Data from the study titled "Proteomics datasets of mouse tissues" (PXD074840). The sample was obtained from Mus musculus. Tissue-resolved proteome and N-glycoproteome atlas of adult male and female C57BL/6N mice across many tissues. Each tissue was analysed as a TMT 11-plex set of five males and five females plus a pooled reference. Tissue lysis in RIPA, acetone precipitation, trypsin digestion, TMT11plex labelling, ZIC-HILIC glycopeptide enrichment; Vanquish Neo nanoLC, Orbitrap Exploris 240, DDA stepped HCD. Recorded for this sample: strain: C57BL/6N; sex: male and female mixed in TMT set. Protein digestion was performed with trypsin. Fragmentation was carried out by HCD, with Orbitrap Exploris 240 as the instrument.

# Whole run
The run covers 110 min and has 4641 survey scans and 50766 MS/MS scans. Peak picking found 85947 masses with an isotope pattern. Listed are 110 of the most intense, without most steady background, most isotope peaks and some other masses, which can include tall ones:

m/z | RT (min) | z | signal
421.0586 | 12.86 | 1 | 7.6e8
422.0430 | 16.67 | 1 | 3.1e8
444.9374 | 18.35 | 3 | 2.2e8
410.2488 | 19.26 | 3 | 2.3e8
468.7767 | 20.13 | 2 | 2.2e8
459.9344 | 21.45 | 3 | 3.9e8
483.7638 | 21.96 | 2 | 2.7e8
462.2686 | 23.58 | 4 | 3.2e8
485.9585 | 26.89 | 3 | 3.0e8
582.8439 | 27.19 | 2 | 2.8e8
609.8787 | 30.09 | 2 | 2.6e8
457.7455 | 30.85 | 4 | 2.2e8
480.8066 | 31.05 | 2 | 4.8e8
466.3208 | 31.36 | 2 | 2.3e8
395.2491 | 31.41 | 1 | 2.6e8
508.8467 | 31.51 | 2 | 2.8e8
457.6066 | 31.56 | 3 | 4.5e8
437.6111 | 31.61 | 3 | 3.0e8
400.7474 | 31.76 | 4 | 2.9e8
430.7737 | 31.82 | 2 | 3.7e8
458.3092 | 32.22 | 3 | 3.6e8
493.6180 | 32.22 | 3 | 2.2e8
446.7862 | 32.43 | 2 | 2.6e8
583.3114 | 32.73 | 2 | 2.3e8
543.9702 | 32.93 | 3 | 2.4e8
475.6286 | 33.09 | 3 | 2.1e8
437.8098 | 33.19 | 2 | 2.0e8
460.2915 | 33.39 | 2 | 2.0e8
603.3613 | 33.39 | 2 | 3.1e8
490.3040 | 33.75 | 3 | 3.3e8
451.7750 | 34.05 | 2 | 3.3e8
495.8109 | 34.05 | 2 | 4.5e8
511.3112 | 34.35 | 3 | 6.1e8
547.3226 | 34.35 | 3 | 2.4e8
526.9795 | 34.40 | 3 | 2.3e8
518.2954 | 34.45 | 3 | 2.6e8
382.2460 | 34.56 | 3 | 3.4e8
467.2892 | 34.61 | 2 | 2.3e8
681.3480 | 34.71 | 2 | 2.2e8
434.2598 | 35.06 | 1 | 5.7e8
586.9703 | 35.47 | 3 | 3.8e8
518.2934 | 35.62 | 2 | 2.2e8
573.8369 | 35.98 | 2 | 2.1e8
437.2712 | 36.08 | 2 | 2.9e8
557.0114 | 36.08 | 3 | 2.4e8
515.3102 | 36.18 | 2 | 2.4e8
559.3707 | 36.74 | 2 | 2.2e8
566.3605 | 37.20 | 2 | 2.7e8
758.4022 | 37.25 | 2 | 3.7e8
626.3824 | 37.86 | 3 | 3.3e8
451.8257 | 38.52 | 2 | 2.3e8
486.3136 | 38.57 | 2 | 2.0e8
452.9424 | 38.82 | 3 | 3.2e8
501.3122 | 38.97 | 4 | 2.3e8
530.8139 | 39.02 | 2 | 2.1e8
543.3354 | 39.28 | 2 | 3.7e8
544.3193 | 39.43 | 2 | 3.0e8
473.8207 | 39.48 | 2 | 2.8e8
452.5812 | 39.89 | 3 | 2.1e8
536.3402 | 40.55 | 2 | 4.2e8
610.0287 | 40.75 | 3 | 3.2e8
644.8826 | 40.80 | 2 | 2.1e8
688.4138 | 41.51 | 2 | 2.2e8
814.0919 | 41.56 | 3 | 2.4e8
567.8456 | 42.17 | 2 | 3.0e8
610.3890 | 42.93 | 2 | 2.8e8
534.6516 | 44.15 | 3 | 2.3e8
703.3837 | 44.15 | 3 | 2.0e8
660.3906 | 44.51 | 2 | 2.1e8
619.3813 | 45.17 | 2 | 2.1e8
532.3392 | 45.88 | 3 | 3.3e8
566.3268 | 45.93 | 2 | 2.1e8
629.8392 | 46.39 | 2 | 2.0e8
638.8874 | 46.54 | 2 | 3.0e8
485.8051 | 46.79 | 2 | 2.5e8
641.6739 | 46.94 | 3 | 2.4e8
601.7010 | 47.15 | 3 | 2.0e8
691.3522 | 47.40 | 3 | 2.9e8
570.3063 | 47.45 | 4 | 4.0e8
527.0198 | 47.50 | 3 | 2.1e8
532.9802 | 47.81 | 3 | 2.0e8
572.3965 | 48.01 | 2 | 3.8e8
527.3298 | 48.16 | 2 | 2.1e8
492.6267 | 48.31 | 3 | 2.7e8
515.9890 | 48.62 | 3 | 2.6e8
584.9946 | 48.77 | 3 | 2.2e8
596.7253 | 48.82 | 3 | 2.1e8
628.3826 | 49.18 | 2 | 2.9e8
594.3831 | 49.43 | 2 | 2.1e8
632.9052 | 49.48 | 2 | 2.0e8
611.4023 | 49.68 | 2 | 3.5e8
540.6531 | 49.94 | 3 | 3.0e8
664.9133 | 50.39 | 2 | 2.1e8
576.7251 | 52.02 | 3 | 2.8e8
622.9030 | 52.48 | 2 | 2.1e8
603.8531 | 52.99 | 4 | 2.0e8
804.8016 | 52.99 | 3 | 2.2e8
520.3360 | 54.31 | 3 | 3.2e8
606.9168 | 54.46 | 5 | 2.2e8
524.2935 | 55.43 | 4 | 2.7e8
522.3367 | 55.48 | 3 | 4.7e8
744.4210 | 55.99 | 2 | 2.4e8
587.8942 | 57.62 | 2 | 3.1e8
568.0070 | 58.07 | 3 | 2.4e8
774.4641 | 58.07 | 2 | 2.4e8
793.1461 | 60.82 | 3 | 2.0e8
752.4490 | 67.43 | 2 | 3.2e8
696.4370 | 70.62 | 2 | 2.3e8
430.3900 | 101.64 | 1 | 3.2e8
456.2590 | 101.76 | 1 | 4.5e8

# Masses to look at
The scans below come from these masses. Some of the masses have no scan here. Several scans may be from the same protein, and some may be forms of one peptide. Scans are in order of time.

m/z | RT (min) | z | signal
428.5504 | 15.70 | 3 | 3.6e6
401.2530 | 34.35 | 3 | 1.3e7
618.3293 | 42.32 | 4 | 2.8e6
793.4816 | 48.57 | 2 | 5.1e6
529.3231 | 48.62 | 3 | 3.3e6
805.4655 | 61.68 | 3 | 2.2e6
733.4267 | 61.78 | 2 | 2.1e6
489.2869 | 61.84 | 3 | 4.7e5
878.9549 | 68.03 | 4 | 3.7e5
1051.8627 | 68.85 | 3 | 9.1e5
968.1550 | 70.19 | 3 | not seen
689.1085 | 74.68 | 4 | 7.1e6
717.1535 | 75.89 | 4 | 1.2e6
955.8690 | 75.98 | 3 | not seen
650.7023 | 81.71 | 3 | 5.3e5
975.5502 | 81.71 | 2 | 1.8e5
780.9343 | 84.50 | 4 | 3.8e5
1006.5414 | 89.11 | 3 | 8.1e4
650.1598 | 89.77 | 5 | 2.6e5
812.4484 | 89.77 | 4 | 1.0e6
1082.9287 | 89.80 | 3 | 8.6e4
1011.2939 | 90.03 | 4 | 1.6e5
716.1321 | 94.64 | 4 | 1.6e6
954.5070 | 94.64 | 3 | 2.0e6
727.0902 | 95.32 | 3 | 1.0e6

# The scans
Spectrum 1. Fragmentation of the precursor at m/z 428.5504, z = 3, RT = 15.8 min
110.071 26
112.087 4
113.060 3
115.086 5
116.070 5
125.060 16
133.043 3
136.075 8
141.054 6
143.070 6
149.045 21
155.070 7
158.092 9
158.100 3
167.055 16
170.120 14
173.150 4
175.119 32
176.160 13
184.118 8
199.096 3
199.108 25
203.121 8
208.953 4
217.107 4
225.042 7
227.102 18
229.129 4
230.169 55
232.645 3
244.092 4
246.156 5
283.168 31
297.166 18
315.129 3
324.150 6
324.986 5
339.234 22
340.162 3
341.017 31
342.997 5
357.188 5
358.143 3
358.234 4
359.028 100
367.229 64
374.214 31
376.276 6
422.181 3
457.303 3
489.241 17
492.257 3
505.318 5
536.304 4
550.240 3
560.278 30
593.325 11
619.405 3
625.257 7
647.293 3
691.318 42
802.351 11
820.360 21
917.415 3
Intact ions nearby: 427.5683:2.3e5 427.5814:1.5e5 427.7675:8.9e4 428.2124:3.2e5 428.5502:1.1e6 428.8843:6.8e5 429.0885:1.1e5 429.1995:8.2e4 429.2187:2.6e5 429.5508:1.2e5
Top hit: [TMT6plex]-HPEMADQAR
Match probability: 99%
Source protein: Cytochrome P450 2D26 (Cyp2d26, Q8CIM7) (or a close relative)
Peak annotations: 110.071 is immonium H; 112.087 is immonium R-NH3; 158.092 is y1-NH3; 175.119 is y1; 184.118 is b1++; 199.108 is int PE-CO; 227.102 is int PE; 229.129 is y2-NH3; 230.169 is cleaved tag; 232.645 is b2++; 244.092 is int DQ; 246.156 is y2; 297.166 is b3++; 315.129 is int ADQ; 339.234 is a1; 357.188 is y3-NH3; 358.143 is int PEM; 367.229 is b1; 374.214 is y3; 489.241 is y4; 560.278 is y5; 593.325 is b3; 691.318 is y6; 802.351 is y7-H2O; 820.360 is y7; 917.415 is y8

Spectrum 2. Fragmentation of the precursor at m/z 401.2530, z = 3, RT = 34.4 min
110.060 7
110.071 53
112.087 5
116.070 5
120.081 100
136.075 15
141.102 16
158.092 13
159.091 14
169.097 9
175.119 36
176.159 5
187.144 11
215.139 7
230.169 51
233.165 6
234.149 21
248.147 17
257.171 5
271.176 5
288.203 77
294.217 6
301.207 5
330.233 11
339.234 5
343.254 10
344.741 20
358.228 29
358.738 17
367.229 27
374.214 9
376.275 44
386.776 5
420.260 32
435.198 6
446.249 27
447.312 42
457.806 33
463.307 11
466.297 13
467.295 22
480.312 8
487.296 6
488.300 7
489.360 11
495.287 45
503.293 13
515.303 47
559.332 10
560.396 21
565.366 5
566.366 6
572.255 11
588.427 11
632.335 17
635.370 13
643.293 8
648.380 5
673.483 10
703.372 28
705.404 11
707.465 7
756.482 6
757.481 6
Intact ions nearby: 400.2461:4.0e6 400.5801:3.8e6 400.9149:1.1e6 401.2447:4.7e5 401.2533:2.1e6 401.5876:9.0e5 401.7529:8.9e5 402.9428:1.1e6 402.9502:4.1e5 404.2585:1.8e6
Top hit: [TMT6plex]-GAHFLAK[TMT6plex]
Match probability: 99%
Source protein: Dihydrofolate reductase (Dhfr, P00375)
Peak annotations: 110.071 is immonium H; 120.081 is immonium F; 230.169 is cleaved tag; 248.147 is b3++; 330.233 is a2; 358.228 is b2; 376.275 is y1; 447.312 is y2; 467.295 is a3; 495.287 is b3; 560.396 is y3; 707.465 is y4

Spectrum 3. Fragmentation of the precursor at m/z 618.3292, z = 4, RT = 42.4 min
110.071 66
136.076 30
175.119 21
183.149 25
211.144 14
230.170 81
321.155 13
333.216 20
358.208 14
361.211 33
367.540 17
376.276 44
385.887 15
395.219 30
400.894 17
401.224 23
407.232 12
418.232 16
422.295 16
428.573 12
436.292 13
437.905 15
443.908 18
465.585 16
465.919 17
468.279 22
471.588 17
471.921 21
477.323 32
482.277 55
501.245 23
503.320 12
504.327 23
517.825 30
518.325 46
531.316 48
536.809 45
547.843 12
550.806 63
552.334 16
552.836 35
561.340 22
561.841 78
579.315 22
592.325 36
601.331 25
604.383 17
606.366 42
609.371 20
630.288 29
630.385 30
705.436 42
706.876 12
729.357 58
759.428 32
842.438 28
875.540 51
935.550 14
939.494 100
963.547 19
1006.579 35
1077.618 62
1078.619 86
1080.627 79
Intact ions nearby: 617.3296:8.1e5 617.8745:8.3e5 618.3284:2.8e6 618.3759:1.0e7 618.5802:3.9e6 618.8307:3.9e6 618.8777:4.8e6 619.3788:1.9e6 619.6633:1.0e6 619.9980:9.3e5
Top hit: [TMT6plex]-TRLEAYHTQTTPLVEYYR
Match probability: 99%
Source protein: Adenylate kinase 2, mitochondrial (Ak2, Q9WTP6)
Peak annotations: 110.071 is immonium H; 136.076 is immonium Y; 175.119 is y1; 230.170 is cleaved tag; 321.155 is y2-NH3; 367.540 is b7+++; 401.224 is b8+++; 443.908 is b9+++; 482.277 is b6++; 501.245 is y3; 550.806 is b7++; 592.325 is b8-H2O++; 601.331 is b8++; 630.288 is y4; 706.876 is b10-H2O++; 729.357 is y5; 842.438 is y6; 935.550 is a6; 939.494 is y7; 963.547 is b6

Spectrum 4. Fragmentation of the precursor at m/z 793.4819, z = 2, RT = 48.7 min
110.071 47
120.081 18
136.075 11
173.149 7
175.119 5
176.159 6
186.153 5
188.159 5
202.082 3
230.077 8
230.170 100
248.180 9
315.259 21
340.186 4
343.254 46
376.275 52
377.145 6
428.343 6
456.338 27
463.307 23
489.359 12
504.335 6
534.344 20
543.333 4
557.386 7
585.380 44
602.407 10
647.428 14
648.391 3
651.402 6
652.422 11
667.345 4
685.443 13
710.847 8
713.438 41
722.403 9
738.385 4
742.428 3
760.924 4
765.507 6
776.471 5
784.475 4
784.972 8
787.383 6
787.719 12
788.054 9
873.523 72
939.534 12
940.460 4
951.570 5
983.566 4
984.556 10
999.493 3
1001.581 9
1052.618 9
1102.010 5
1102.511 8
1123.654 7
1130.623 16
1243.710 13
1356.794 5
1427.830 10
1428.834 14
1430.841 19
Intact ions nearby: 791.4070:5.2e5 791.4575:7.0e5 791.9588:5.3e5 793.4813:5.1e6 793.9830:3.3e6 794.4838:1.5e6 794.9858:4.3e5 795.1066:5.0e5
Top hit: [TMT6plex]-LIEQPELASK[TMT6plex]
Match probability: 99%
Source protein: Dihydrofolate reductase (Dhfr, P00375)
Peak annotations: 230.170 is cleaved tag; 315.259 is a1; 340.186 is int PEL; 343.254 is b1; 376.275 is y1; 428.343 is a2; 456.338 is b2; 463.307 is y2; 534.344 is y3; 557.386 is a3; 585.380 is b3; 647.428 is y4; 685.443 is a4; 713.438 is b4; 776.471 is y5; 784.475 is precursor-H2O++; 784.972 is precursor-NH3++; 873.523 is y6; 939.534 is b6; 983.566 is y7-H2O; 984.556 is y7-NH3; 1001.581 is y7; 1052.618 is b7; 1123.654 is b8; 1130.623 is y8; 1243.710 is y9

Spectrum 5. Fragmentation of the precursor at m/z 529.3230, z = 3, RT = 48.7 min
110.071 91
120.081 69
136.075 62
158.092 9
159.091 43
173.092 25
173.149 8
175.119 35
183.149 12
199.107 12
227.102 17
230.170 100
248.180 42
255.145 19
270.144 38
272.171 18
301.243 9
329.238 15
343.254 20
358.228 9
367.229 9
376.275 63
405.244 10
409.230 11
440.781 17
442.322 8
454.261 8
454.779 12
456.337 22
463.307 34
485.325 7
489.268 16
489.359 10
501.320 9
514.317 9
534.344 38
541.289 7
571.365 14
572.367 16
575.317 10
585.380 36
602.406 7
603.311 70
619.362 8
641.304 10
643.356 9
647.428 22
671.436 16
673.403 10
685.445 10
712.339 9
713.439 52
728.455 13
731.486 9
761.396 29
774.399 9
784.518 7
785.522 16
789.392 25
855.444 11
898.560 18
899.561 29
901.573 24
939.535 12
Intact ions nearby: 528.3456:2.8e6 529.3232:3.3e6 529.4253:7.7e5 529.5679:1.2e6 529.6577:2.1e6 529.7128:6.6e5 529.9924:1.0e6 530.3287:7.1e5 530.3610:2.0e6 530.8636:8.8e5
The same neutral mass as scan 4, in a different charge state and at about the same time. Recurring here: that scan's b2, b3, b4, b6, y1, y2, y3 and y4.
Top hit: [TMT6plex]-LIEQPELASK[TMT6plex]
Match probability: 99%
Source protein: Dihydrofolate reductase (Dhfr, P00375)
Peak annotations: 230.170 is cleaved tag; 343.254 is b1; 376.275 is y1; 456.337 is b2; 463.307 is y2; 534.344 is y3; 585.380 is b3; 647.428 is y4; 685.445 is a4; 713.439 is b4; 939.535 is b6

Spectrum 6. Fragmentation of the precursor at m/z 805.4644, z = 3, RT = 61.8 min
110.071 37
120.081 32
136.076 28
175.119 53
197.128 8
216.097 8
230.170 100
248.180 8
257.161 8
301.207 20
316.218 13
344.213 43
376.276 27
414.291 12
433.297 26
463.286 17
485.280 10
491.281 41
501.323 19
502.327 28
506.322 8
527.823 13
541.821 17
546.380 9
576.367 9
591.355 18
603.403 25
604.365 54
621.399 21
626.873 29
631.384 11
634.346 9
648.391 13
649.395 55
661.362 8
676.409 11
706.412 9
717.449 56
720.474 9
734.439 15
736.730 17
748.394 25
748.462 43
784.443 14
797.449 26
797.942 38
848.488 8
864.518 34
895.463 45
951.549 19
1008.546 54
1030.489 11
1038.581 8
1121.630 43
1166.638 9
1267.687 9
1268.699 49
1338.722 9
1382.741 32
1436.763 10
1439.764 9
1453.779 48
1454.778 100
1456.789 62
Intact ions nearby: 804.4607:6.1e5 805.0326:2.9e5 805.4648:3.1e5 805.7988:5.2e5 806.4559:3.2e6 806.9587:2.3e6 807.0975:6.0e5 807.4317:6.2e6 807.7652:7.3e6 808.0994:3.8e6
Top hit: [TMT6plex]-VRPLNC[Carbamidomethyl]IVAVSQNMGIGK[TMT6plex]
Match probability: 90%
Source protein: Dihydrofolate reductase (Dhfr, P00375)
Peak annotations: 230.170 is cleaved tag; 376.276 is y1; 433.297 is y2; 485.280 is b6++; 541.821 is b7++; 546.380 is y3; 591.355 is b8++; 603.403 is y4; 626.873 is b9++; 676.409 is b10++; 734.439 is y5; 848.488 is y6
Likely also present: [TMT6plex]-NFLLFSSQTAVR, 2+, precursor 806.46. Ions: 175.119 is y1; 491.281 is b2; 604.365 is b3; 661.362 is y6; 717.449 is b4; 748.394 is y7; 864.518 is b5; 895.463 is y8; 951.549 is b6; 1008.546 is y9; 1038.581 is b7; 1121.630 is y10; 1166.638 is b8; 1267.687 is b9; 1268.699 is y11; 1338.722 is b10

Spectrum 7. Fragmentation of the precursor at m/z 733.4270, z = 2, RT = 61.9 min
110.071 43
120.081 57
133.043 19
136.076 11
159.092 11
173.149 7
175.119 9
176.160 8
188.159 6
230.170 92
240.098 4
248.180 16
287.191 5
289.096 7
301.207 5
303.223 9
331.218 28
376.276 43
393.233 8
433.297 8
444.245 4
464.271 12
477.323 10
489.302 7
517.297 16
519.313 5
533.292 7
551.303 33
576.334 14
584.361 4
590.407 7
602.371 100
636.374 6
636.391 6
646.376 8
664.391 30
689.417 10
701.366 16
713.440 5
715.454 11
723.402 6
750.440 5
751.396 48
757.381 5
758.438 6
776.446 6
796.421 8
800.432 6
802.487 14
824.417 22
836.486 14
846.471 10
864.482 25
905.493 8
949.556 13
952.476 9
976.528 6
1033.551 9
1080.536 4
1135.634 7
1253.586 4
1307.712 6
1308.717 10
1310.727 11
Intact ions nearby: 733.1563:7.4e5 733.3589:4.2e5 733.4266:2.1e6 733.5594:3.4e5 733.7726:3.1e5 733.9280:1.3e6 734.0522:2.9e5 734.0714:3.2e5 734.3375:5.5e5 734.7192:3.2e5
Top hit: [TMT6plex]-TWFSIPEK[TMT6plex]
Match probability: 99%
Source protein: Dihydrofolate reductase (Dhfr, P00375)
Peak annotations: 120.081 is immonium F; 159.092 is immonium W; 230.170 is cleaved tag; 303.223 is a1; 331.218 is b1; 376.276 is y1; 393.233 is y5-NH3++; 489.302 is a2; 517.297 is b2; 584.361 is y3-H2O; 602.371 is y3; 636.374 is a3; 715.454 is y4; 723.402 is a4; 751.396 is b4; 802.487 is y5; 836.486 is a5; 846.471 is b5-H2O; 864.482 is b5; 949.556 is y6; 1135.634 is y7

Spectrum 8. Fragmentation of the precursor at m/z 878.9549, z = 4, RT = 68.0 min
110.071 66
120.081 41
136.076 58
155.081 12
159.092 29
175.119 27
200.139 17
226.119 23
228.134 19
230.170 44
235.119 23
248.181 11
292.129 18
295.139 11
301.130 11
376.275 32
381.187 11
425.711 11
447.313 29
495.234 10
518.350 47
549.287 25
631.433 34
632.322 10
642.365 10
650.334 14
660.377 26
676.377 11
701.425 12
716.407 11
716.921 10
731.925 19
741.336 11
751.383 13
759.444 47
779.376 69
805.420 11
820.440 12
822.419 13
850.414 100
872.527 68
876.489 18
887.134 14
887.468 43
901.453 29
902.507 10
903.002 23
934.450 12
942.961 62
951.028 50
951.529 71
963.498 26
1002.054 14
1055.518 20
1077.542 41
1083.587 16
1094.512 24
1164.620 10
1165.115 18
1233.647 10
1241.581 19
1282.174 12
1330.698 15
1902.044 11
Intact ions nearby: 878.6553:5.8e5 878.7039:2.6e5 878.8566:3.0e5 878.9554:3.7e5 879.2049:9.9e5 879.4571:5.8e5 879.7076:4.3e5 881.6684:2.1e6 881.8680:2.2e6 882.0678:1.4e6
Top hit: [TMT6plex]-VEMFFK[TMT6plex]DDANNDPQWSEEQLIAAK[TMT6plex]
Match probability: 90%
Source protein: Bifunctional phosphoribosylaminoimidazole carboxylase/phosphoribosylaminoimidazole succinocarboxamide synthetase (Paics, Q9DCL9)
Peak annotations: 120.081 is immonium F; 159.092 is immonium W; 230.170 is cleaved tag; 376.275 is y1; 447.313 is y2; 518.350 is y3; 631.433 is y4; 934.450 is b12-NH3++; 942.961 is b12++; 1055.518 is b14++

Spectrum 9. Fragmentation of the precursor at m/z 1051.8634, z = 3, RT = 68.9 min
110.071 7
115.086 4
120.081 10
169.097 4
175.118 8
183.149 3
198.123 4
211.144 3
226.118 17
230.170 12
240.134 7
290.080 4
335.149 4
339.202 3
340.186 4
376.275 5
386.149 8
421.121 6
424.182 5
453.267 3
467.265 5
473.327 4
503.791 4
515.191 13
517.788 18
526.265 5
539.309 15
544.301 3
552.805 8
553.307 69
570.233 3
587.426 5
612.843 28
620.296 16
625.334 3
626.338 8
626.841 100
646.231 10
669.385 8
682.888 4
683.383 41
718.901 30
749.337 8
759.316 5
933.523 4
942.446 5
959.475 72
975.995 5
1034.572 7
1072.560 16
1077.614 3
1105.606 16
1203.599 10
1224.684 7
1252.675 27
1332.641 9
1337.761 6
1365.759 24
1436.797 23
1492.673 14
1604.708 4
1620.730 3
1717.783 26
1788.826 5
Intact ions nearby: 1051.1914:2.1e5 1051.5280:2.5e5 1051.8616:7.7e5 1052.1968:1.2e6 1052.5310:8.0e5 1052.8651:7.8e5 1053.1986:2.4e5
Top hit: [TMT6plex]-K[TMT6plex]C[Carbamidomethyl]GETAFIAPQC[Carbamidomethyl]EMIPIEWVC[Carbamidomethyl]R
Match probability: 99%
Source protein: Bifunctional phosphoribosylaminoimidazole carboxylase/phosphoribosylaminoimidazole succinocarboxamide synthetase (Paics, Q9DCL9)
Peak annotations: 120.081 is immonium F; 169.097 is int AP; 175.118 is y1; 183.149 is int IP-CO; 198.123 is int PQ-CO; 211.144 is int IP; 226.118 is int PQ; 230.170 is cleaved tag; 290.080 is int C[Carbamidomethyl]E; 335.149 is y2; 340.186 is int PIE; 386.149 is int PQC[Carbamidomethyl]; 421.121 is int C[Carbamidomethyl]EM; 453.267 is int IPIE; 467.265 is b4++; 515.191 is int PQC[Carbamidomethyl]E; 517.788 is b5++; 526.265 is int PIEW; 544.301 is b6-H2O++; 553.307 is b6++; 587.426 is b1; 620.296 is y4; 625.334 is int PIEWV; 626.841 is b7++; 646.231 is int PQC[Carbamidomethyl]EM; 683.383 is b8++; 718.901 is b9++; 749.337 is y5; 759.316 is int PQC[Carbamidomethyl]EMI; 933.523 is b4; 942.446 is y7-NH3; 959.475 is y7; 975.995 is b13++; 1034.572 is b5; 1072.560 is y8; 1077.614 is a6; 1105.606 is b6; 1203.599 is y9; 1224.684 is a7; 1252.675 is b7; 1332.641 is y10; 1337.761 is a8; 1365.759 is b8; 1436.797 is b9; 1492.673 is y11; 1620.730 is y12; 1717.783 is y13; 1788.826 is y14

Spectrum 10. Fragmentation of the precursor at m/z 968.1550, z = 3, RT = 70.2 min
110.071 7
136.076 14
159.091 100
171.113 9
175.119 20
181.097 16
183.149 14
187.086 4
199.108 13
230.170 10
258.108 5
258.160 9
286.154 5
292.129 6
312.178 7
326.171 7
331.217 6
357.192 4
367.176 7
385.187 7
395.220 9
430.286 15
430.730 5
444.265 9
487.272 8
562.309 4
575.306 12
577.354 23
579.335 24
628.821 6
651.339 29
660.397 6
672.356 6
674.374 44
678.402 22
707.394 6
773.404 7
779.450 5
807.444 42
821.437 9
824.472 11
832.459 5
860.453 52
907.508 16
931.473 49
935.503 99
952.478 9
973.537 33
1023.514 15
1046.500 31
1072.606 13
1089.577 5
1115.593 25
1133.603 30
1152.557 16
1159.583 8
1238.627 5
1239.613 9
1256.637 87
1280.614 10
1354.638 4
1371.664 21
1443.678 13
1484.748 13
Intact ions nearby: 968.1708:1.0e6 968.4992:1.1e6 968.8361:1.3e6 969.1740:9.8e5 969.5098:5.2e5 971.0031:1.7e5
Top hit: [TMT6plex]-VDMVWIVGGSSVYQEAMNQPGHLR
Match probability: 99%
Source protein: Dihydrofolate reductase (Dhfr, P00375)
Peak annotations: 110.071 is immonium H; 136.076 is immonium Y; 159.091 is immonium W; 175.119 is y1; 230.170 is cleaved tag; 444.265 is b2; 562.309 is y5-NH3; 575.306 is b3; 579.335 is y5; 674.374 is b4; 707.394 is y6; 821.437 is y7; 832.459 is a5; 860.453 is b5; 952.478 is y8; 973.537 is b6; 1023.514 is y9; 1072.606 is b7; 1152.557 is y10; 1280.614 is y11; 1443.678 is y12
Likely also present: [TMT6plex]-TVFTEQPTWVIDPIDGTTNFVHR, 3+, precursor 968.17. Ions: 312.178 is y2; 430.286 is b2; 577.354 is b3; 672.356 is y5; 678.402 is b4; 773.404 is y6; 807.444 is b5; 931.473 is y8; 935.503 is b6; 1046.500 is y9; 1133.603 is b8; 1159.583 is y10; 1256.637 is y11; 1371.664 is y12; 1484.748 is y13

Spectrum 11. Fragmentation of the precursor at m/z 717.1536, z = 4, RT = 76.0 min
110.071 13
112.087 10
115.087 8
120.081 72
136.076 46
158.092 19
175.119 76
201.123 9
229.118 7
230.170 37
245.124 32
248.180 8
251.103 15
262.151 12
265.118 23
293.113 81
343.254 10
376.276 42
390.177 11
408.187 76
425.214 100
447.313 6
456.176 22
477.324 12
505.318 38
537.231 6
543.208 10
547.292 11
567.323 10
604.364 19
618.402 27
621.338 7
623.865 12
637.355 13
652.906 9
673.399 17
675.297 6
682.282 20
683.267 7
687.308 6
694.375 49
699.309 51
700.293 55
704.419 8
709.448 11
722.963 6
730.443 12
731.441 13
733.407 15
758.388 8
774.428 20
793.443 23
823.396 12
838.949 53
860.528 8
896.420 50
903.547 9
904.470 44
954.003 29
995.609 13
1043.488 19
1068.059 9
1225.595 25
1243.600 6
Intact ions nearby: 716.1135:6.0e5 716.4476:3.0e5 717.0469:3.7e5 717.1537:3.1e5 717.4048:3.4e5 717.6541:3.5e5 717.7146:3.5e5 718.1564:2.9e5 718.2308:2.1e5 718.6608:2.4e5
Top hit: [TMT6plex]-ATMDAGK[TMT6plex]LVSDEMVVELIEK[TMT6plex]
Match probability: 99%
Source protein: Adenylate kinase 2, mitochondrial (Ak2, Q9WTP6)
Peak annotations: 230.170 is cleaved tag; 376.276 is y1; 505.318 is y2; 567.323 is b7++; 618.402 is y3; 623.865 is b8++; 673.399 is b9++; 774.428 is b11++; 838.949 is b12++; 860.528 is y5; 904.470 is b13++; 954.003 is b14++; 1068.059 is b16++

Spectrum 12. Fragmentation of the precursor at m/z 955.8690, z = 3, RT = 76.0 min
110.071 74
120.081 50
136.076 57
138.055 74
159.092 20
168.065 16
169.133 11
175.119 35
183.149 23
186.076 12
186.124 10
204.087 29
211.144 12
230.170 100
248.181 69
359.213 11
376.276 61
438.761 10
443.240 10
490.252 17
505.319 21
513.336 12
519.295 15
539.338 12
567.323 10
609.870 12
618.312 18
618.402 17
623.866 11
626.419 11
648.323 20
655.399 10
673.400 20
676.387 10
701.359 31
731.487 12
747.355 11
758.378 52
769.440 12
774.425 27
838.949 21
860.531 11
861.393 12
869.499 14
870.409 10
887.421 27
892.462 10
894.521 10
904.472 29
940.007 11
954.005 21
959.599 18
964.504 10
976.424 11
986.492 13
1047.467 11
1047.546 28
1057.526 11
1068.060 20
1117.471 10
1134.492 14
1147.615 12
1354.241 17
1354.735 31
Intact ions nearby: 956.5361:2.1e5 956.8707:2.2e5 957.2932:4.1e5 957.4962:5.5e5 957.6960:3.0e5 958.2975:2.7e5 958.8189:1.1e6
The same neutral mass as scan 11, in a different charge state and at about the same time. The peaks in common include scan 11's b12++, b13++, b14++, b16++, y1, y2, y3 and y5.
Top hit: [TMT6plex]-ATMDAGK[TMT6plex]LVSDEMVVELIEK[TMT6plex]
Match probability: 99%
Source protein: Adenylate kinase 2, mitochondrial (Ak2, Q9WTP6)
Peak annotations: 230.170 is cleaved tag; 376.276 is y1; 505.319 is y2; 567.323 is b7++; 618.402 is y3; 623.866 is b8++; 648.323 is b4; 673.400 is b9++; 731.487 is y4; 758.378 is b6-H2O; 774.425 is b11++; 838.949 is b12++; 860.531 is y5; 904.472 is b13++; 954.005 is b14++; 959.599 is y6; 1068.060 is b16++

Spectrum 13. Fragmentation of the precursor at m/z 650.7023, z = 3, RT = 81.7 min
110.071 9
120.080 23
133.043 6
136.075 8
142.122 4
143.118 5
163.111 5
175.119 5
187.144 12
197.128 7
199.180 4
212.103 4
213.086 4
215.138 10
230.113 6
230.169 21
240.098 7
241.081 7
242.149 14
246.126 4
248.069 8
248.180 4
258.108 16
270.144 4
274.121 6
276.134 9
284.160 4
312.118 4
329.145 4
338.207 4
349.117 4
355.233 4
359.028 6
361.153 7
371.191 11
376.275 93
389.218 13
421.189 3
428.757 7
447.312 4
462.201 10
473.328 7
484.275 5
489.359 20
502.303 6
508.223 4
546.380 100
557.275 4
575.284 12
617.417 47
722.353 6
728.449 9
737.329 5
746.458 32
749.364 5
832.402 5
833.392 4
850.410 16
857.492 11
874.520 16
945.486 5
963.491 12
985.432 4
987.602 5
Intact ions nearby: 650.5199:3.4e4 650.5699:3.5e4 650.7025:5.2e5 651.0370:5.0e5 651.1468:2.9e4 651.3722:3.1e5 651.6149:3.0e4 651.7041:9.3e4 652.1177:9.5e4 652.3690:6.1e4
Top hit: ITSC[Carbamidomethyl]IFQLLQEAGIK[TMT6plex]
Match probability: 99%
Source protein: Bifunctional phosphoribosylaminoimidazole carboxylase/phosphoribosylaminoimidazole succinocarboxamide synthetase (Paics, Q9DCL9)
Peak annotations: 120.080 is immonium F; 133.043 is immonium C(cam); 187.144 is a2; 197.128 is b2-H2O; 215.138 is b2; 230.113 is int QE-CO; 230.169 is cleaved tag; 240.098 is int QE-H2O; 242.149 is int QL; 246.126 is int C[Carbamidomethyl]I-CO; 248.069 is int SC[Carbamidomethyl]; 258.108 is int QE; 274.121 is int C[Carbamidomethyl]I; 276.134 is int FQ; 284.160 is b3-H2O; 329.145 is int QEA; 349.117 is int TSC[Carbamidomethyl]; 355.233 is int QLL; 361.153 is int SC[Carbamidomethyl]I; 371.191 is int LQE; 376.275 is y1; 389.218 is int IFQ; 421.189 is int C[Carbamidomethyl]IF; 428.757 is y6-H2O++; 462.201 is b4; 484.275 is int LLQE; 489.359 is y2; 502.303 is int IFQL; 508.223 is int SC[Carbamidomethyl]IF; 546.380 is y3; 557.275 is b5-H2O; 575.284 is b5; 617.417 is y4; 722.353 is b6; 728.449 is y5-H2O; 746.458 is y5; 832.402 is b7-H2O; 833.392 is b7-NH3; 850.410 is b7; 857.492 is y6-NH3; 874.520 is y6; 945.486 is b8-H2O; 963.491 is b8; 987.602 is y7

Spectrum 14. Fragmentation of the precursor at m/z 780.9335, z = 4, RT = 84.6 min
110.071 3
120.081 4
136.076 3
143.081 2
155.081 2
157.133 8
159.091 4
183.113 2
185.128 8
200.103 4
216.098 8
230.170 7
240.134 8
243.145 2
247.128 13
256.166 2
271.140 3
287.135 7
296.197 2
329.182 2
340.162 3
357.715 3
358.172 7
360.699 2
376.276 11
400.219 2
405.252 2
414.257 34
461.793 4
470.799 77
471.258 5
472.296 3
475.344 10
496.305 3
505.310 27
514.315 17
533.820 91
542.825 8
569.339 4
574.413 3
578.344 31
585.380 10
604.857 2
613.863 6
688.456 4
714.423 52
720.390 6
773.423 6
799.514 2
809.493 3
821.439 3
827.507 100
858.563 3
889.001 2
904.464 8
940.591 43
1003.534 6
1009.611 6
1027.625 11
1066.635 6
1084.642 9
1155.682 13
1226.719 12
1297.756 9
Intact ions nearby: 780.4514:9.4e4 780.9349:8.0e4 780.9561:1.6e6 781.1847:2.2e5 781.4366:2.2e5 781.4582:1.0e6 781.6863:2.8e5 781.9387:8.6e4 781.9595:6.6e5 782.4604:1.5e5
Top hit: [TMT6plex]-LVSDEMVVELIEK[TMT6plex]NLETPSC[Carbamidomethyl]K[TMT6plex]
Match probability: 90%
Source protein: Adenylate kinase 2, mitochondrial (Ak2, Q9WTP6)
Peak annotations: 230.170 is cleaved tag; 360.699 is y4++; 376.276 is y1; 720.390 is y4; 773.423 is b5; 821.439 is y5; 889.001 is y11++; 904.464 is b6; 1003.534 is b7

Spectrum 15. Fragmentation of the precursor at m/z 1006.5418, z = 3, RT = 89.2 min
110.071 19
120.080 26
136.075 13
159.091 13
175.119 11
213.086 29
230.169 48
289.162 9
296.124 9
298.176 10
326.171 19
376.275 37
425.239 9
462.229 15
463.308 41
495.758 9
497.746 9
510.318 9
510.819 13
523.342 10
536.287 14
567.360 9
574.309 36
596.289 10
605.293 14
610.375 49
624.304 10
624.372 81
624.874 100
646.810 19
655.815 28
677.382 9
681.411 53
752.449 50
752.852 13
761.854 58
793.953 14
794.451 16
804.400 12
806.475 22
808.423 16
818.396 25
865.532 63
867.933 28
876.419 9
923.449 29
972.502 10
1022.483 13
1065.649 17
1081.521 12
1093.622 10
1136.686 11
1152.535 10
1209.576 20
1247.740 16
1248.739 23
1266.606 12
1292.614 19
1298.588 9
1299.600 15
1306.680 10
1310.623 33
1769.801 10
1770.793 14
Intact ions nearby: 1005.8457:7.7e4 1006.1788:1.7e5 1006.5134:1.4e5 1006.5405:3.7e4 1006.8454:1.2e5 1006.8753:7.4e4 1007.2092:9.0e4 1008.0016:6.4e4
Top hit: RGIHC[Carbamidomethyl]AIDASQTPDIVFASILAAFSK[TMT6plex]
Match probability: 99%
Source protein: Adenylate kinase 2, mitochondrial (Ak2, Q9WTP6)
Peak annotations: 110.071 is immonium H; 120.080 is immonium F; 213.086 is int PD; 230.169 is cleaved tag; 326.171 is int PDI; 376.275 is y1; 425.239 is int PDIV; 462.229 is b8++; 463.308 is y2; 497.746 is b9++; 596.289 is b11-H2O++; 605.293 is b11++; 610.375 is y3; 624.304 is b5; 646.810 is b12-H2O++; 655.815 is b12++; 681.411 is y4; 752.449 is y5; 752.852 is b14-H2O++; 761.854 is b14++; 808.423 is b7; 818.396 is b15++; 865.532 is y6; 867.933 is b16++; 923.449 is b8; 1065.649 is y8; 1081.521 is b10; 1136.686 is y9; 1209.576 is b11; 1292.614 is b12-H2O; 1310.623 is b12

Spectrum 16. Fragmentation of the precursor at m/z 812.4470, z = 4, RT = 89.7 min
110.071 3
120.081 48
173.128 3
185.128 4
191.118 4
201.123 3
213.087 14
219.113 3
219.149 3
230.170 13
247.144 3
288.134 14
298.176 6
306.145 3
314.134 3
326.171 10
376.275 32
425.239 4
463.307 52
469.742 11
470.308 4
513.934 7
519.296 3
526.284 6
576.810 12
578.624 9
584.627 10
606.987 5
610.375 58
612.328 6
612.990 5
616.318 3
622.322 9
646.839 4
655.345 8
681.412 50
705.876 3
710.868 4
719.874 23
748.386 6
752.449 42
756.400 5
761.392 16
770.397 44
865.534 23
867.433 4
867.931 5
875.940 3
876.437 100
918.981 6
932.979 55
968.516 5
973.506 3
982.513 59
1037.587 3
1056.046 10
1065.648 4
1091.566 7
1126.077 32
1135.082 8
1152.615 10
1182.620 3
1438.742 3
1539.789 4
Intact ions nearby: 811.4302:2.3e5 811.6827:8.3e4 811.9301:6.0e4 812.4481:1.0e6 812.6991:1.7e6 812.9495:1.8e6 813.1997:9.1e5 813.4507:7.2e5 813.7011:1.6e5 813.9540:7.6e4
Against scan 15, the neutral mass is about 229.16 Da heavier. Recurring here: scan 15's y1, y2, y3, y4, y5, y6 and y8. Moved by the same mass, divided by the ion's charge: scan 15's b7 to 1037.587, b8 to 1152.615, b8++ to 576.810, b9++ to 612.328, b11 to 1438.742.
Top hit: [TMT6plex]-RGIHC[Carbamidomethyl]AIDASQTPDIVFASILAAFSK[TMT6plex]
Match probability: 99%
Source protein: Adenylate kinase 2, mitochondrial (Ak2, Q9WTP6)
Peak annotations: 110.071 is immonium H; 120.081 is immonium F; 173.128 is int SI-CO; 185.128 is int AI; 191.118 is int FA-CO; 201.123 is int SI; 213.087 is int PD; 219.113 is int FA; 219.149 is int VF-CO; 230.170 is cleaved tag; 247.144 is int VF; 288.134 is int FAS-H2O; 306.145 is int FAS; 314.134 is int TPD; 326.171 is int PDI; 376.275 is y1; 425.239 is int PDIV; 463.307 is y2; 513.934 is b12+++; 519.296 is b7++; 576.810 is b8++; 584.627 is b14+++; 610.375 is y3; 612.328 is b9++; 622.322 is b15+++; 646.839 is b10-H2O++; 655.345 is b16+++; 681.412 is y4; 710.868 is b11-H2O++; 719.874 is b11++; 752.449 is y5; 761.392 is b12-H2O++; 770.397 is b12++; 865.534 is y6; 867.433 is b14-H2O++; 867.931 is b14-NH3++; 876.437 is b14++; 932.979 is b15++; 973.506 is b16-H2O++; 982.513 is b16++; 1037.587 is b7; 1056.046 is b17++; 1065.648 is y8; 1091.566 is b18++; 1126.077 is b19-H2O++; 1135.082 is b19++; 1152.615 is b8; 1182.620 is b20-H2O++; 1438.742 is b11; 1539.789 is b12

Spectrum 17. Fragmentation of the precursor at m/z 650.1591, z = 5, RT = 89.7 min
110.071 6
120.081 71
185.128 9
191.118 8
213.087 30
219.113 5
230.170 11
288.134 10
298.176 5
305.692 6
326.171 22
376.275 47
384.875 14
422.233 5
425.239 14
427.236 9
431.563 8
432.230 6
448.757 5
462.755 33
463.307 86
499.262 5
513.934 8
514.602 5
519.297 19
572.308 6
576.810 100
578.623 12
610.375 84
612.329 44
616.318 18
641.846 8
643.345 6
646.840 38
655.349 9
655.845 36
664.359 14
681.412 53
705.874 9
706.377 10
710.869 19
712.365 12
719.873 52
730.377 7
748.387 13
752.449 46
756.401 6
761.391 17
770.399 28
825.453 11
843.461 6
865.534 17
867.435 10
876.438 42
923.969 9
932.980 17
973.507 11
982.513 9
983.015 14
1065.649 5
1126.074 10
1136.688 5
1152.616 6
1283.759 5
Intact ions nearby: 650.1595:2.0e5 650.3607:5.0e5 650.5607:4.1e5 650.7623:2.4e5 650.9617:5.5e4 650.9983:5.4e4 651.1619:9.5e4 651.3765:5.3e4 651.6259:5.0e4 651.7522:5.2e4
Same neutral mass as scan 16, at another charge and at about the same time. Shared peaks include that scan's b16+++, y1, y2, y3, y4, y5, y6 and y8.
Top hit: [TMT6plex]-RGIHC[Carbamidomethyl]AIDASQTPDIVFASILAAFSK[TMT6plex]
Match probability: 99%
Source protein: Adenylate kinase 2, mitochondrial (Ak2, Q9WTP6)
Peak annotations: 110.071 is immonium H; 120.081 is immonium F; 185.128 is int AI; 191.118 is int FA-CO; 213.087 is int PD; 219.113 is int FA; 230.170 is cleaved tag; 305.692 is y3++; 326.171 is int PDI; 376.275 is y1; 384.875 is b8+++; 425.239 is int PDIV; 427.236 is b5++; 462.755 is b6++; 463.307 is y2; 513.934 is b12+++; 519.297 is b7++; 572.308 is int PDIVF; 576.810 is b8++; 610.375 is y3; 612.329 is b9++; 643.345 is int PDIVFA; 646.840 is b10-H2O++; 655.349 is b16+++; 655.845 is b10++; 681.412 is y4; 710.869 is b11-H2O++; 719.873 is b11++; 752.449 is y5; 761.391 is b12-H2O++; 770.399 is b12++; 865.534 is y6; 867.435 is b14-H2O++; 876.438 is b14++; 923.969 is b15-H2O++; 932.980 is b15++; 973.507 is b16-H2O++; 982.513 is b16++; 983.015 is b16++ isotope; 1065.649 is y8; 1126.074 is b19-H2O++; 1136.688 is y9; 1152.616 is b8; 1283.759 is y10

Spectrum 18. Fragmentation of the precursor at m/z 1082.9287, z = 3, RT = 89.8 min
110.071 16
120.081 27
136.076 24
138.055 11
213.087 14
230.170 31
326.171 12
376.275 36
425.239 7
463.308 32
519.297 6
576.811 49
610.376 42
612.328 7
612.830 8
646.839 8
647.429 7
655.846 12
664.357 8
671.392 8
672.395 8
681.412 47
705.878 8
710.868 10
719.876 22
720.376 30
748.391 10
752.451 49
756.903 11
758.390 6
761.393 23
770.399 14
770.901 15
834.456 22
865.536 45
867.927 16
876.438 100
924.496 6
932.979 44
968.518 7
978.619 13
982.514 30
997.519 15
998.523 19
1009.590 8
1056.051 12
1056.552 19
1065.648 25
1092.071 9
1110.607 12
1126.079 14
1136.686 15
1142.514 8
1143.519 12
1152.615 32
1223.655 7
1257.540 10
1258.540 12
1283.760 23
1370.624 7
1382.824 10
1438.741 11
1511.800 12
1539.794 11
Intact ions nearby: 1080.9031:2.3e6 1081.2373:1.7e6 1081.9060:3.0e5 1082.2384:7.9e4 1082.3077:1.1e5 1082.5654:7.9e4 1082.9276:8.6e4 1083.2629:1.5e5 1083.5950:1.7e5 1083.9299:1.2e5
Same neutral mass as scan 17, in a different charge state and at about the same time. The peaks in common include that scan's y2, y3, y4, y5, y6, y8, y9 and y10.
Top hit: [TMT6plex]-RGIHC[Carbamidomethyl]AIDASQTPDIVFASILAAFSK[TMT6plex]
Match probability: 99%
Source protein: Adenylate kinase 2, mitochondrial (Ak2, Q9WTP6)
Peak annotations: 110.071 is immonium H; 120.081 is immonium F; 213.087 is int PD; 230.170 is cleaved tag; 326.171 is int PDI; 376.275 is y1; 425.239 is int PDIV; 463.308 is y2; 519.297 is b7++; 576.811 is b8++; 610.376 is y3; 612.328 is b9++; 612.830 is b9++ isotope; 646.839 is b10-H2O++; 655.846 is b10++; 681.412 is y4; 710.868 is b11-H2O++; 719.876 is b11++; 720.376 is b11++ isotope; 752.451 is y5; 761.393 is b12-H2O++; 770.399 is b12++; 770.901 is b12++ isotope; 865.536 is y6; 867.927 is b14-NH3++; 876.438 is b14++; 924.496 is b6; 932.979 is b15++; 978.619 is y7; 982.514 is b16++; 1056.051 is b17++; 1056.552 is b17++ isotope; 1065.648 is y8; 1126.079 is b19-H2O++; 1136.686 is y9; 1152.615 is b8; 1223.655 is b9; 1283.760 is y10; 1382.824 is y11; 1438.741 is b11; 1511.800 is a12; 1539.794 is b12

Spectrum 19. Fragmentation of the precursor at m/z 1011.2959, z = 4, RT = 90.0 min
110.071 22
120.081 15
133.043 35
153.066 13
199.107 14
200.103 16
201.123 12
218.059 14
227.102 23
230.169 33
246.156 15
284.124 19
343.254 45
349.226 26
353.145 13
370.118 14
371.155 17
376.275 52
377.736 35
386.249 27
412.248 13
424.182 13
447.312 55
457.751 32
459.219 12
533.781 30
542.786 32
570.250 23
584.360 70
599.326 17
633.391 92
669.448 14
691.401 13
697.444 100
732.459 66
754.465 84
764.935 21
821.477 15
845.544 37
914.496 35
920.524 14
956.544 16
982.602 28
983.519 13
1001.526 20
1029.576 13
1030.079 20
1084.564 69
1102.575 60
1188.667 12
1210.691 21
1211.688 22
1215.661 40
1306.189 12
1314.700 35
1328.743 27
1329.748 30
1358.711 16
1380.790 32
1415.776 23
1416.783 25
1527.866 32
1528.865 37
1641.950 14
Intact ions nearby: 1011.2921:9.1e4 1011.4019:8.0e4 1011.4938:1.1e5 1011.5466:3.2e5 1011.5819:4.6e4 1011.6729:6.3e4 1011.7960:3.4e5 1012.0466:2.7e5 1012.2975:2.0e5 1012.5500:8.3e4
Top hit: [TMT6plex]-LPSGIGC[Carbamidomethyl]STILSPEGSAQFAAQIFGLNNHLVWAK[TMT6plex]
Match probability: 99%
Source protein: Bifunctional phosphoribosylaminoimidazole carboxylase/phosphoribosylaminoimidazole succinocarboxamide synthetase (Paics, Q9DCL9)
Peak annotations: 110.071 is immonium H; 120.081 is immonium F; 133.043 is immonium C(cam); 199.107 is int PE-CO; 200.103 is int AQ; 201.123 is int LS; 218.059 is int GC[Carbamidomethyl]; 227.102 is int PE; 230.169 is cleaved tag; 284.124 is int PEG; 343.254 is b1; 371.155 is int SPEG; 376.275 is y1; 447.312 is y2; 570.250 is int PEGSAQ; 584.360 is b4; 633.391 is y3; 669.448 is a5; 697.444 is b5; 732.459 is y4; 754.465 is b6; 845.544 is y5; 914.496 is b7; 920.524 is y14++; 982.602 is y6; 983.519 is b8-H2O; 1001.526 is b8; 1029.576 is y16++; 1030.079 is y16++ isotope; 1084.564 is b9-H2O; 1102.575 is b9; 1210.691 is y8; 1211.688 is y8 isotope; 1215.661 is b10; 1328.743 is b11; 1329.748 is b11 isotope; 1380.790 is y10; 1415.776 is b12; 1416.783 is b12 isotope; 1527.866 is y11; 1528.865 is y11 isotope

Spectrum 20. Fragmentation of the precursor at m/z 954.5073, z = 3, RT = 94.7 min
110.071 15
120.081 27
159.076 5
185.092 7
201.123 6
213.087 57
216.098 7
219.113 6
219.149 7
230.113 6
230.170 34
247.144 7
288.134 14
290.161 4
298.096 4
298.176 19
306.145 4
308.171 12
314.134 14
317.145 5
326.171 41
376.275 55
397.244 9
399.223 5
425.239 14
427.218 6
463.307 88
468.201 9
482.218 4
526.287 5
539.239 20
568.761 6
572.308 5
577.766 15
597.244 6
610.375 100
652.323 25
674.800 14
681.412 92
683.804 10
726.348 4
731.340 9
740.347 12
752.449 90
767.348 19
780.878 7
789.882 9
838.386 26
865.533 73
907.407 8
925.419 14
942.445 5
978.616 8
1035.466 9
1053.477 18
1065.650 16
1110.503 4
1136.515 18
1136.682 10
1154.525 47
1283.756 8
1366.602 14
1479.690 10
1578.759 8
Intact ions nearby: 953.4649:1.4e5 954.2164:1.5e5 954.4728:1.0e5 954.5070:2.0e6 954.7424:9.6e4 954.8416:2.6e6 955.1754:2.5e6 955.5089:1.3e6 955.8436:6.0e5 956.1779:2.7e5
Relative to scan 15, the neutral mass is about 156.10 Da lighter. The peaks in common include scan 15's y1, y2, y3, y4, y5, y6, y8 and y9. Shifted by that mass: that scan's b5 to 468.201 (b4 here), b7 to 652.323 (b6 here), b8 to 767.348 (b7 here), b10 to 925.419 (b9 here), b11 to 1053.477 (b10 here).
Top hit: GIHC[Carbamidomethyl]AIDASQTPDIVFASILAAFSK[TMT6plex]
Match probability: 99%
Source protein: Adenylate kinase 2, mitochondrial (Ak2, Q9WTP6)
Peak annotations: 110.071 is immonium H; 120.081 is immonium F; 159.076 is int AS; 185.092 is int PD-CO; 201.123 is int SI; 213.087 is int PD; 216.098 is int SQ; 219.113 is int FA; 219.149 is int VF-CO; 230.113 is int QT; 230.170 is cleaved tag; 247.144 is int VF; 288.134 is int FAS-H2O; 290.161 is b3-H2O; 298.096 is int HC[Carbamidomethyl]; 306.145 is int FAS; 308.171 is b3; 314.134 is int TPD; 317.145 is int SQT; 326.171 is int PDI; 376.275 is y1; 425.239 is int PDIV; 427.218 is int TPDI; 463.307 is y2; 468.201 is b4; 482.218 is int IHC[Carbamidomethyl]A; 539.239 is b5; 568.761 is b11-H2O++; 572.308 is int PDIVF; 577.766 is b11++; 610.375 is y3; 652.323 is b6; 674.800 is b13-H2O++; 681.412 is y4; 683.804 is b13++; 731.340 is b14-H2O++; 740.347 is b14++; 752.449 is y5; 767.348 is b7; 780.878 is b15-H2O++; 789.882 is b15++; 838.386 is b8; 865.533 is y6; 907.407 is b9-H2O; 925.419 is b9; 942.445 is b18++; 978.616 is y7; 1035.466 is b10-H2O; 1053.477 is b10; 1065.650 is y8; 1136.515 is b11-H2O; 1136.682 is y9; 1154.525 is b11; 1283.756 is y10; 1366.602 is b13; 1479.690 is b14; 1578.759 is b15

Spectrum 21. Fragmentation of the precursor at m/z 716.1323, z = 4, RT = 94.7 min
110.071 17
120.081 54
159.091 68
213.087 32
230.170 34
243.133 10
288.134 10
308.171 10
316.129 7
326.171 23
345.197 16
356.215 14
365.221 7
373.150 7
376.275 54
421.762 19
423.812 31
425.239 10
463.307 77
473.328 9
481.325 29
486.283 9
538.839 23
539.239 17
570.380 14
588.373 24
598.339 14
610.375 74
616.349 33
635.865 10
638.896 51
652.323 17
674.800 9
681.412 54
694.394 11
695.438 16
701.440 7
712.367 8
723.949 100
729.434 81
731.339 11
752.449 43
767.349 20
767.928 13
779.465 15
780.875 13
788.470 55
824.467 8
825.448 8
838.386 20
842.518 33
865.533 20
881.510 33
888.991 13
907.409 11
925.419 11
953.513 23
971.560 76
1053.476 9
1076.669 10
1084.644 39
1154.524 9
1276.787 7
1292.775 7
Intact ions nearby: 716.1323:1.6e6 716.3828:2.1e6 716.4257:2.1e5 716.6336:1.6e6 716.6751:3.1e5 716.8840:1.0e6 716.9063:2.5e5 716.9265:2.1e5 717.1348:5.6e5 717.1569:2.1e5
The same neutral mass as scan 20, at another charge and at about the same time. The peaks in common include scan 20's b10, b11, y1, y2, y3, y4, y5 and y6.
Top hit: GIHC[Carbamidomethyl]AIDASQTPDIVFASILAAFSK[TMT6plex]
Match probability: 99%
Source protein: Adenylate kinase 2, mitochondrial (Ak2, Q9WTP6)
Peak annotations: 110.071 is immonium H; 120.081 is immonium F; 230.170 is cleaved tag; 308.171 is b3; 326.171 is int PDI; 376.275 is y1; 425.239 is int PDIV; 463.307 is y2; 539.239 is b5; 610.375 is y3; 652.323 is b6; 674.800 is b13-H2O++; 681.412 is y4; 731.339 is b14-H2O++; 752.449 is y5; 767.349 is b7; 780.875 is b15-H2O++; 838.386 is b8; 865.533 is y6; 907.409 is b9-H2O; 925.419 is b9; 1053.476 is b10; 1154.524 is b11

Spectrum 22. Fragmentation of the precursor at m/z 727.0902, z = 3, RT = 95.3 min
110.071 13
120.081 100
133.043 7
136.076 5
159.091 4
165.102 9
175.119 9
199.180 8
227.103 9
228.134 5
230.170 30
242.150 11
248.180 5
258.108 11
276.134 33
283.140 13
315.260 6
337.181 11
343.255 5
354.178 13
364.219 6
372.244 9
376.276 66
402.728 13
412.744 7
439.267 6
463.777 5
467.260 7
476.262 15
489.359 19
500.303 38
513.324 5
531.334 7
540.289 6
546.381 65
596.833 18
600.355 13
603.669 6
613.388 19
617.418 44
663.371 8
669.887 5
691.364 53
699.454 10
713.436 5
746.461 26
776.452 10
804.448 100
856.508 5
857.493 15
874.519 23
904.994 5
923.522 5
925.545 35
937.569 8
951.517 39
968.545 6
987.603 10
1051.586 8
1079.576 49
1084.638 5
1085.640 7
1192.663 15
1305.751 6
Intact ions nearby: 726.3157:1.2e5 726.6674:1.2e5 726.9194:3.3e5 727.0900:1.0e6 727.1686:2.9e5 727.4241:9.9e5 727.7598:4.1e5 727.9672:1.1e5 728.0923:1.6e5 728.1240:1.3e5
Compared with scan 13, the neutral mass is about 229.16 Da heavier. Recurring here: scan 13's y1, y2, y3, y4, y5, y6 and y7. Shifted by that mass: scan 13's b4 to 691.364, b5 to 804.448, b6 to 951.517, b7 to 1079.576, b8 to 1192.663.
Top hit: [TMT6plex]-ITSC[Carbamidomethyl]IFQLLQEAGIK[TMT6plex]
Match probability: 99%
Source protein: Bifunctional phosphoribosylaminoimidazole carboxylase/phosphoribosylaminoimidazole succinocarboxamide synthetase (Paics, Q9DCL9)
Peak annotations: 120.081 is immonium F; 133.043 is immonium C(cam); 230.170 is cleaved tag; 242.150 is int QL; 258.108 is int QE; 276.134 is int FQ; 315.260 is a1; 343.255 is b1; 376.276 is y1; 489.359 is y2; 513.324 is b3-H2O; 531.334 is b3; 546.381 is y3; 617.418 is y4; 663.371 is a4; 691.364 is b4; 746.461 is y5; 776.452 is a5; 804.448 is b5; 856.508 is y6-H2O; 857.493 is y6-NH3; 874.519 is y6; 923.522 is a6; 951.517 is b6; 987.603 is y7; 1051.586 is a7; 1079.576 is b7; 1192.663 is b8; 1305.751 is b9

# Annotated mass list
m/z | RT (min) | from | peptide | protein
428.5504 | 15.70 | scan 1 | [TMT6plex]-HPEMADQAR | Cyp2d26 (or a close relative)
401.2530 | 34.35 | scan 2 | [TMT6plex]-GAHFLAK[TMT6plex] | Dhfr
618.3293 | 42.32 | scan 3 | [TMT6plex]-TRLEAYHTQTTPLVEYYR | Ak2
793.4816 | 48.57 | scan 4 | [TMT6plex]-LIEQPELASK[TMT6plex] | Dhfr
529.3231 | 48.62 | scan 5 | [TMT6plex]-LIEQPELASK[TMT6plex] | Dhfr
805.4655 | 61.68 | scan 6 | [TMT6plex]-VRPLNC[Carbamidomethyl]IVAVSQNMGIGK[TMT6plex] | Dhfr
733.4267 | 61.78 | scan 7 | [TMT6plex]-TWFSIPEK[TMT6plex] | Dhfr
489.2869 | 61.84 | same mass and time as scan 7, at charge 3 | [TMT6plex]-TWFSIPEK[TMT6plex] | Dhfr
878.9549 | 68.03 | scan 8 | [TMT6plex]-VEMFFK[TMT6plex]DDANNDPQWSEEQLIAAK[TMT6plex] | Paics
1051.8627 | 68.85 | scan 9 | [TMT6plex]-K[TMT6plex]C[Carbamidomethyl]GETAFIAPQC[Carbamidomethyl]EMIPIEWVC[Carbamidomethyl]R | Paics
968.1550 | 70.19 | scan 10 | [TMT6plex]-VDMVWIVGGSSVYQEAMNQPGHLR | Dhfr
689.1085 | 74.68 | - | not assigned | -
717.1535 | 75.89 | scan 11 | [TMT6plex]-ATMDAGK[TMT6plex]LVSDEMVVELIEK[TMT6plex] | Ak2
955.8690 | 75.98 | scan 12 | [TMT6plex]-ATMDAGK[TMT6plex]LVSDEMVVELIEK[TMT6plex] | Ak2
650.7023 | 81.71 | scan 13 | ITSC[Carbamidomethyl]IFQLLQEAGIK[TMT6plex] | Paics
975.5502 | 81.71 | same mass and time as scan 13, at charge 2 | ITSC[Carbamidomethyl]IFQLLQEAGIK[TMT6plex] | Paics
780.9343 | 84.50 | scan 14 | [TMT6plex]-LVSDEMVVELIEK[TMT6plex]NLETPSC[Carbamidomethyl]K[TMT6plex] | Ak2
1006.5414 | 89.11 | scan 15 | RGIHC[Carbamidomethyl]AIDASQTPDIVFASILAAFSK[TMT6plex] | Ak2
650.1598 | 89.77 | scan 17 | [TMT6plex]-RGIHC[Carbamidomethyl]AIDASQTPDIVFASILAAFSK[TMT6plex] | Ak2
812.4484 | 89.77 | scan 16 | [TMT6plex]-RGIHC[Carbamidomethyl]AIDASQTPDIVFASILAAFSK[TMT6plex] | Ak2
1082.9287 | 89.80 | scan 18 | [TMT6plex]-RGIHC[Carbamidomethyl]AIDASQTPDIVFASILAAFSK[TMT6plex] | Ak2
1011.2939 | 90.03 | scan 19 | [TMT6plex]-LPSGIGC[Carbamidomethyl]STILSPEGSAQFAAQIFGLNNHLVWAK[TMT6plex] | Paics
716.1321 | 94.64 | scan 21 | GIHC[Carbamidomethyl]AIDASQTPDIVFASILAAFSK[TMT6plex] | Ak2
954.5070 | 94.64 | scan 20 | GIHC[Carbamidomethyl]AIDASQTPDIVFASILAAFSK[TMT6plex] | Ak2
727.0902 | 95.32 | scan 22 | [TMT6plex]-ITSC[Carbamidomethyl]IFQLLQEAGIK[TMT6plex] | Paics

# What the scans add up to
- Scans 2, 4, 5, 6, 7 and 10: 5 peptides of Dihydrofolate reductase (Dhfr, P00375). These scans cover residues 2-19, 57-64, 86-92 and 100-133 of its 187 residues.
- Scans 3, 11, 12, 14, 15, 16, 17, 18, 20 and 21: 5 peptides of Adenylate kinase 2, mitochondrial (Ak2, Q9WTP6). These scans cover residues 66-93, 185-202 and 204-229 of its 239 residues.
- Scans 8, 9, 13, 19 and 22: 4 peptides of Bifunctional phosphoribosylaminoimidazole carboxylase/phosphoribosylaminoimidazole succinocarboxamide synthetase (Paics, Q9DCL9). These scans cover residues 60-74, 80-101, 126-149 and 368-401 of its 425 residues.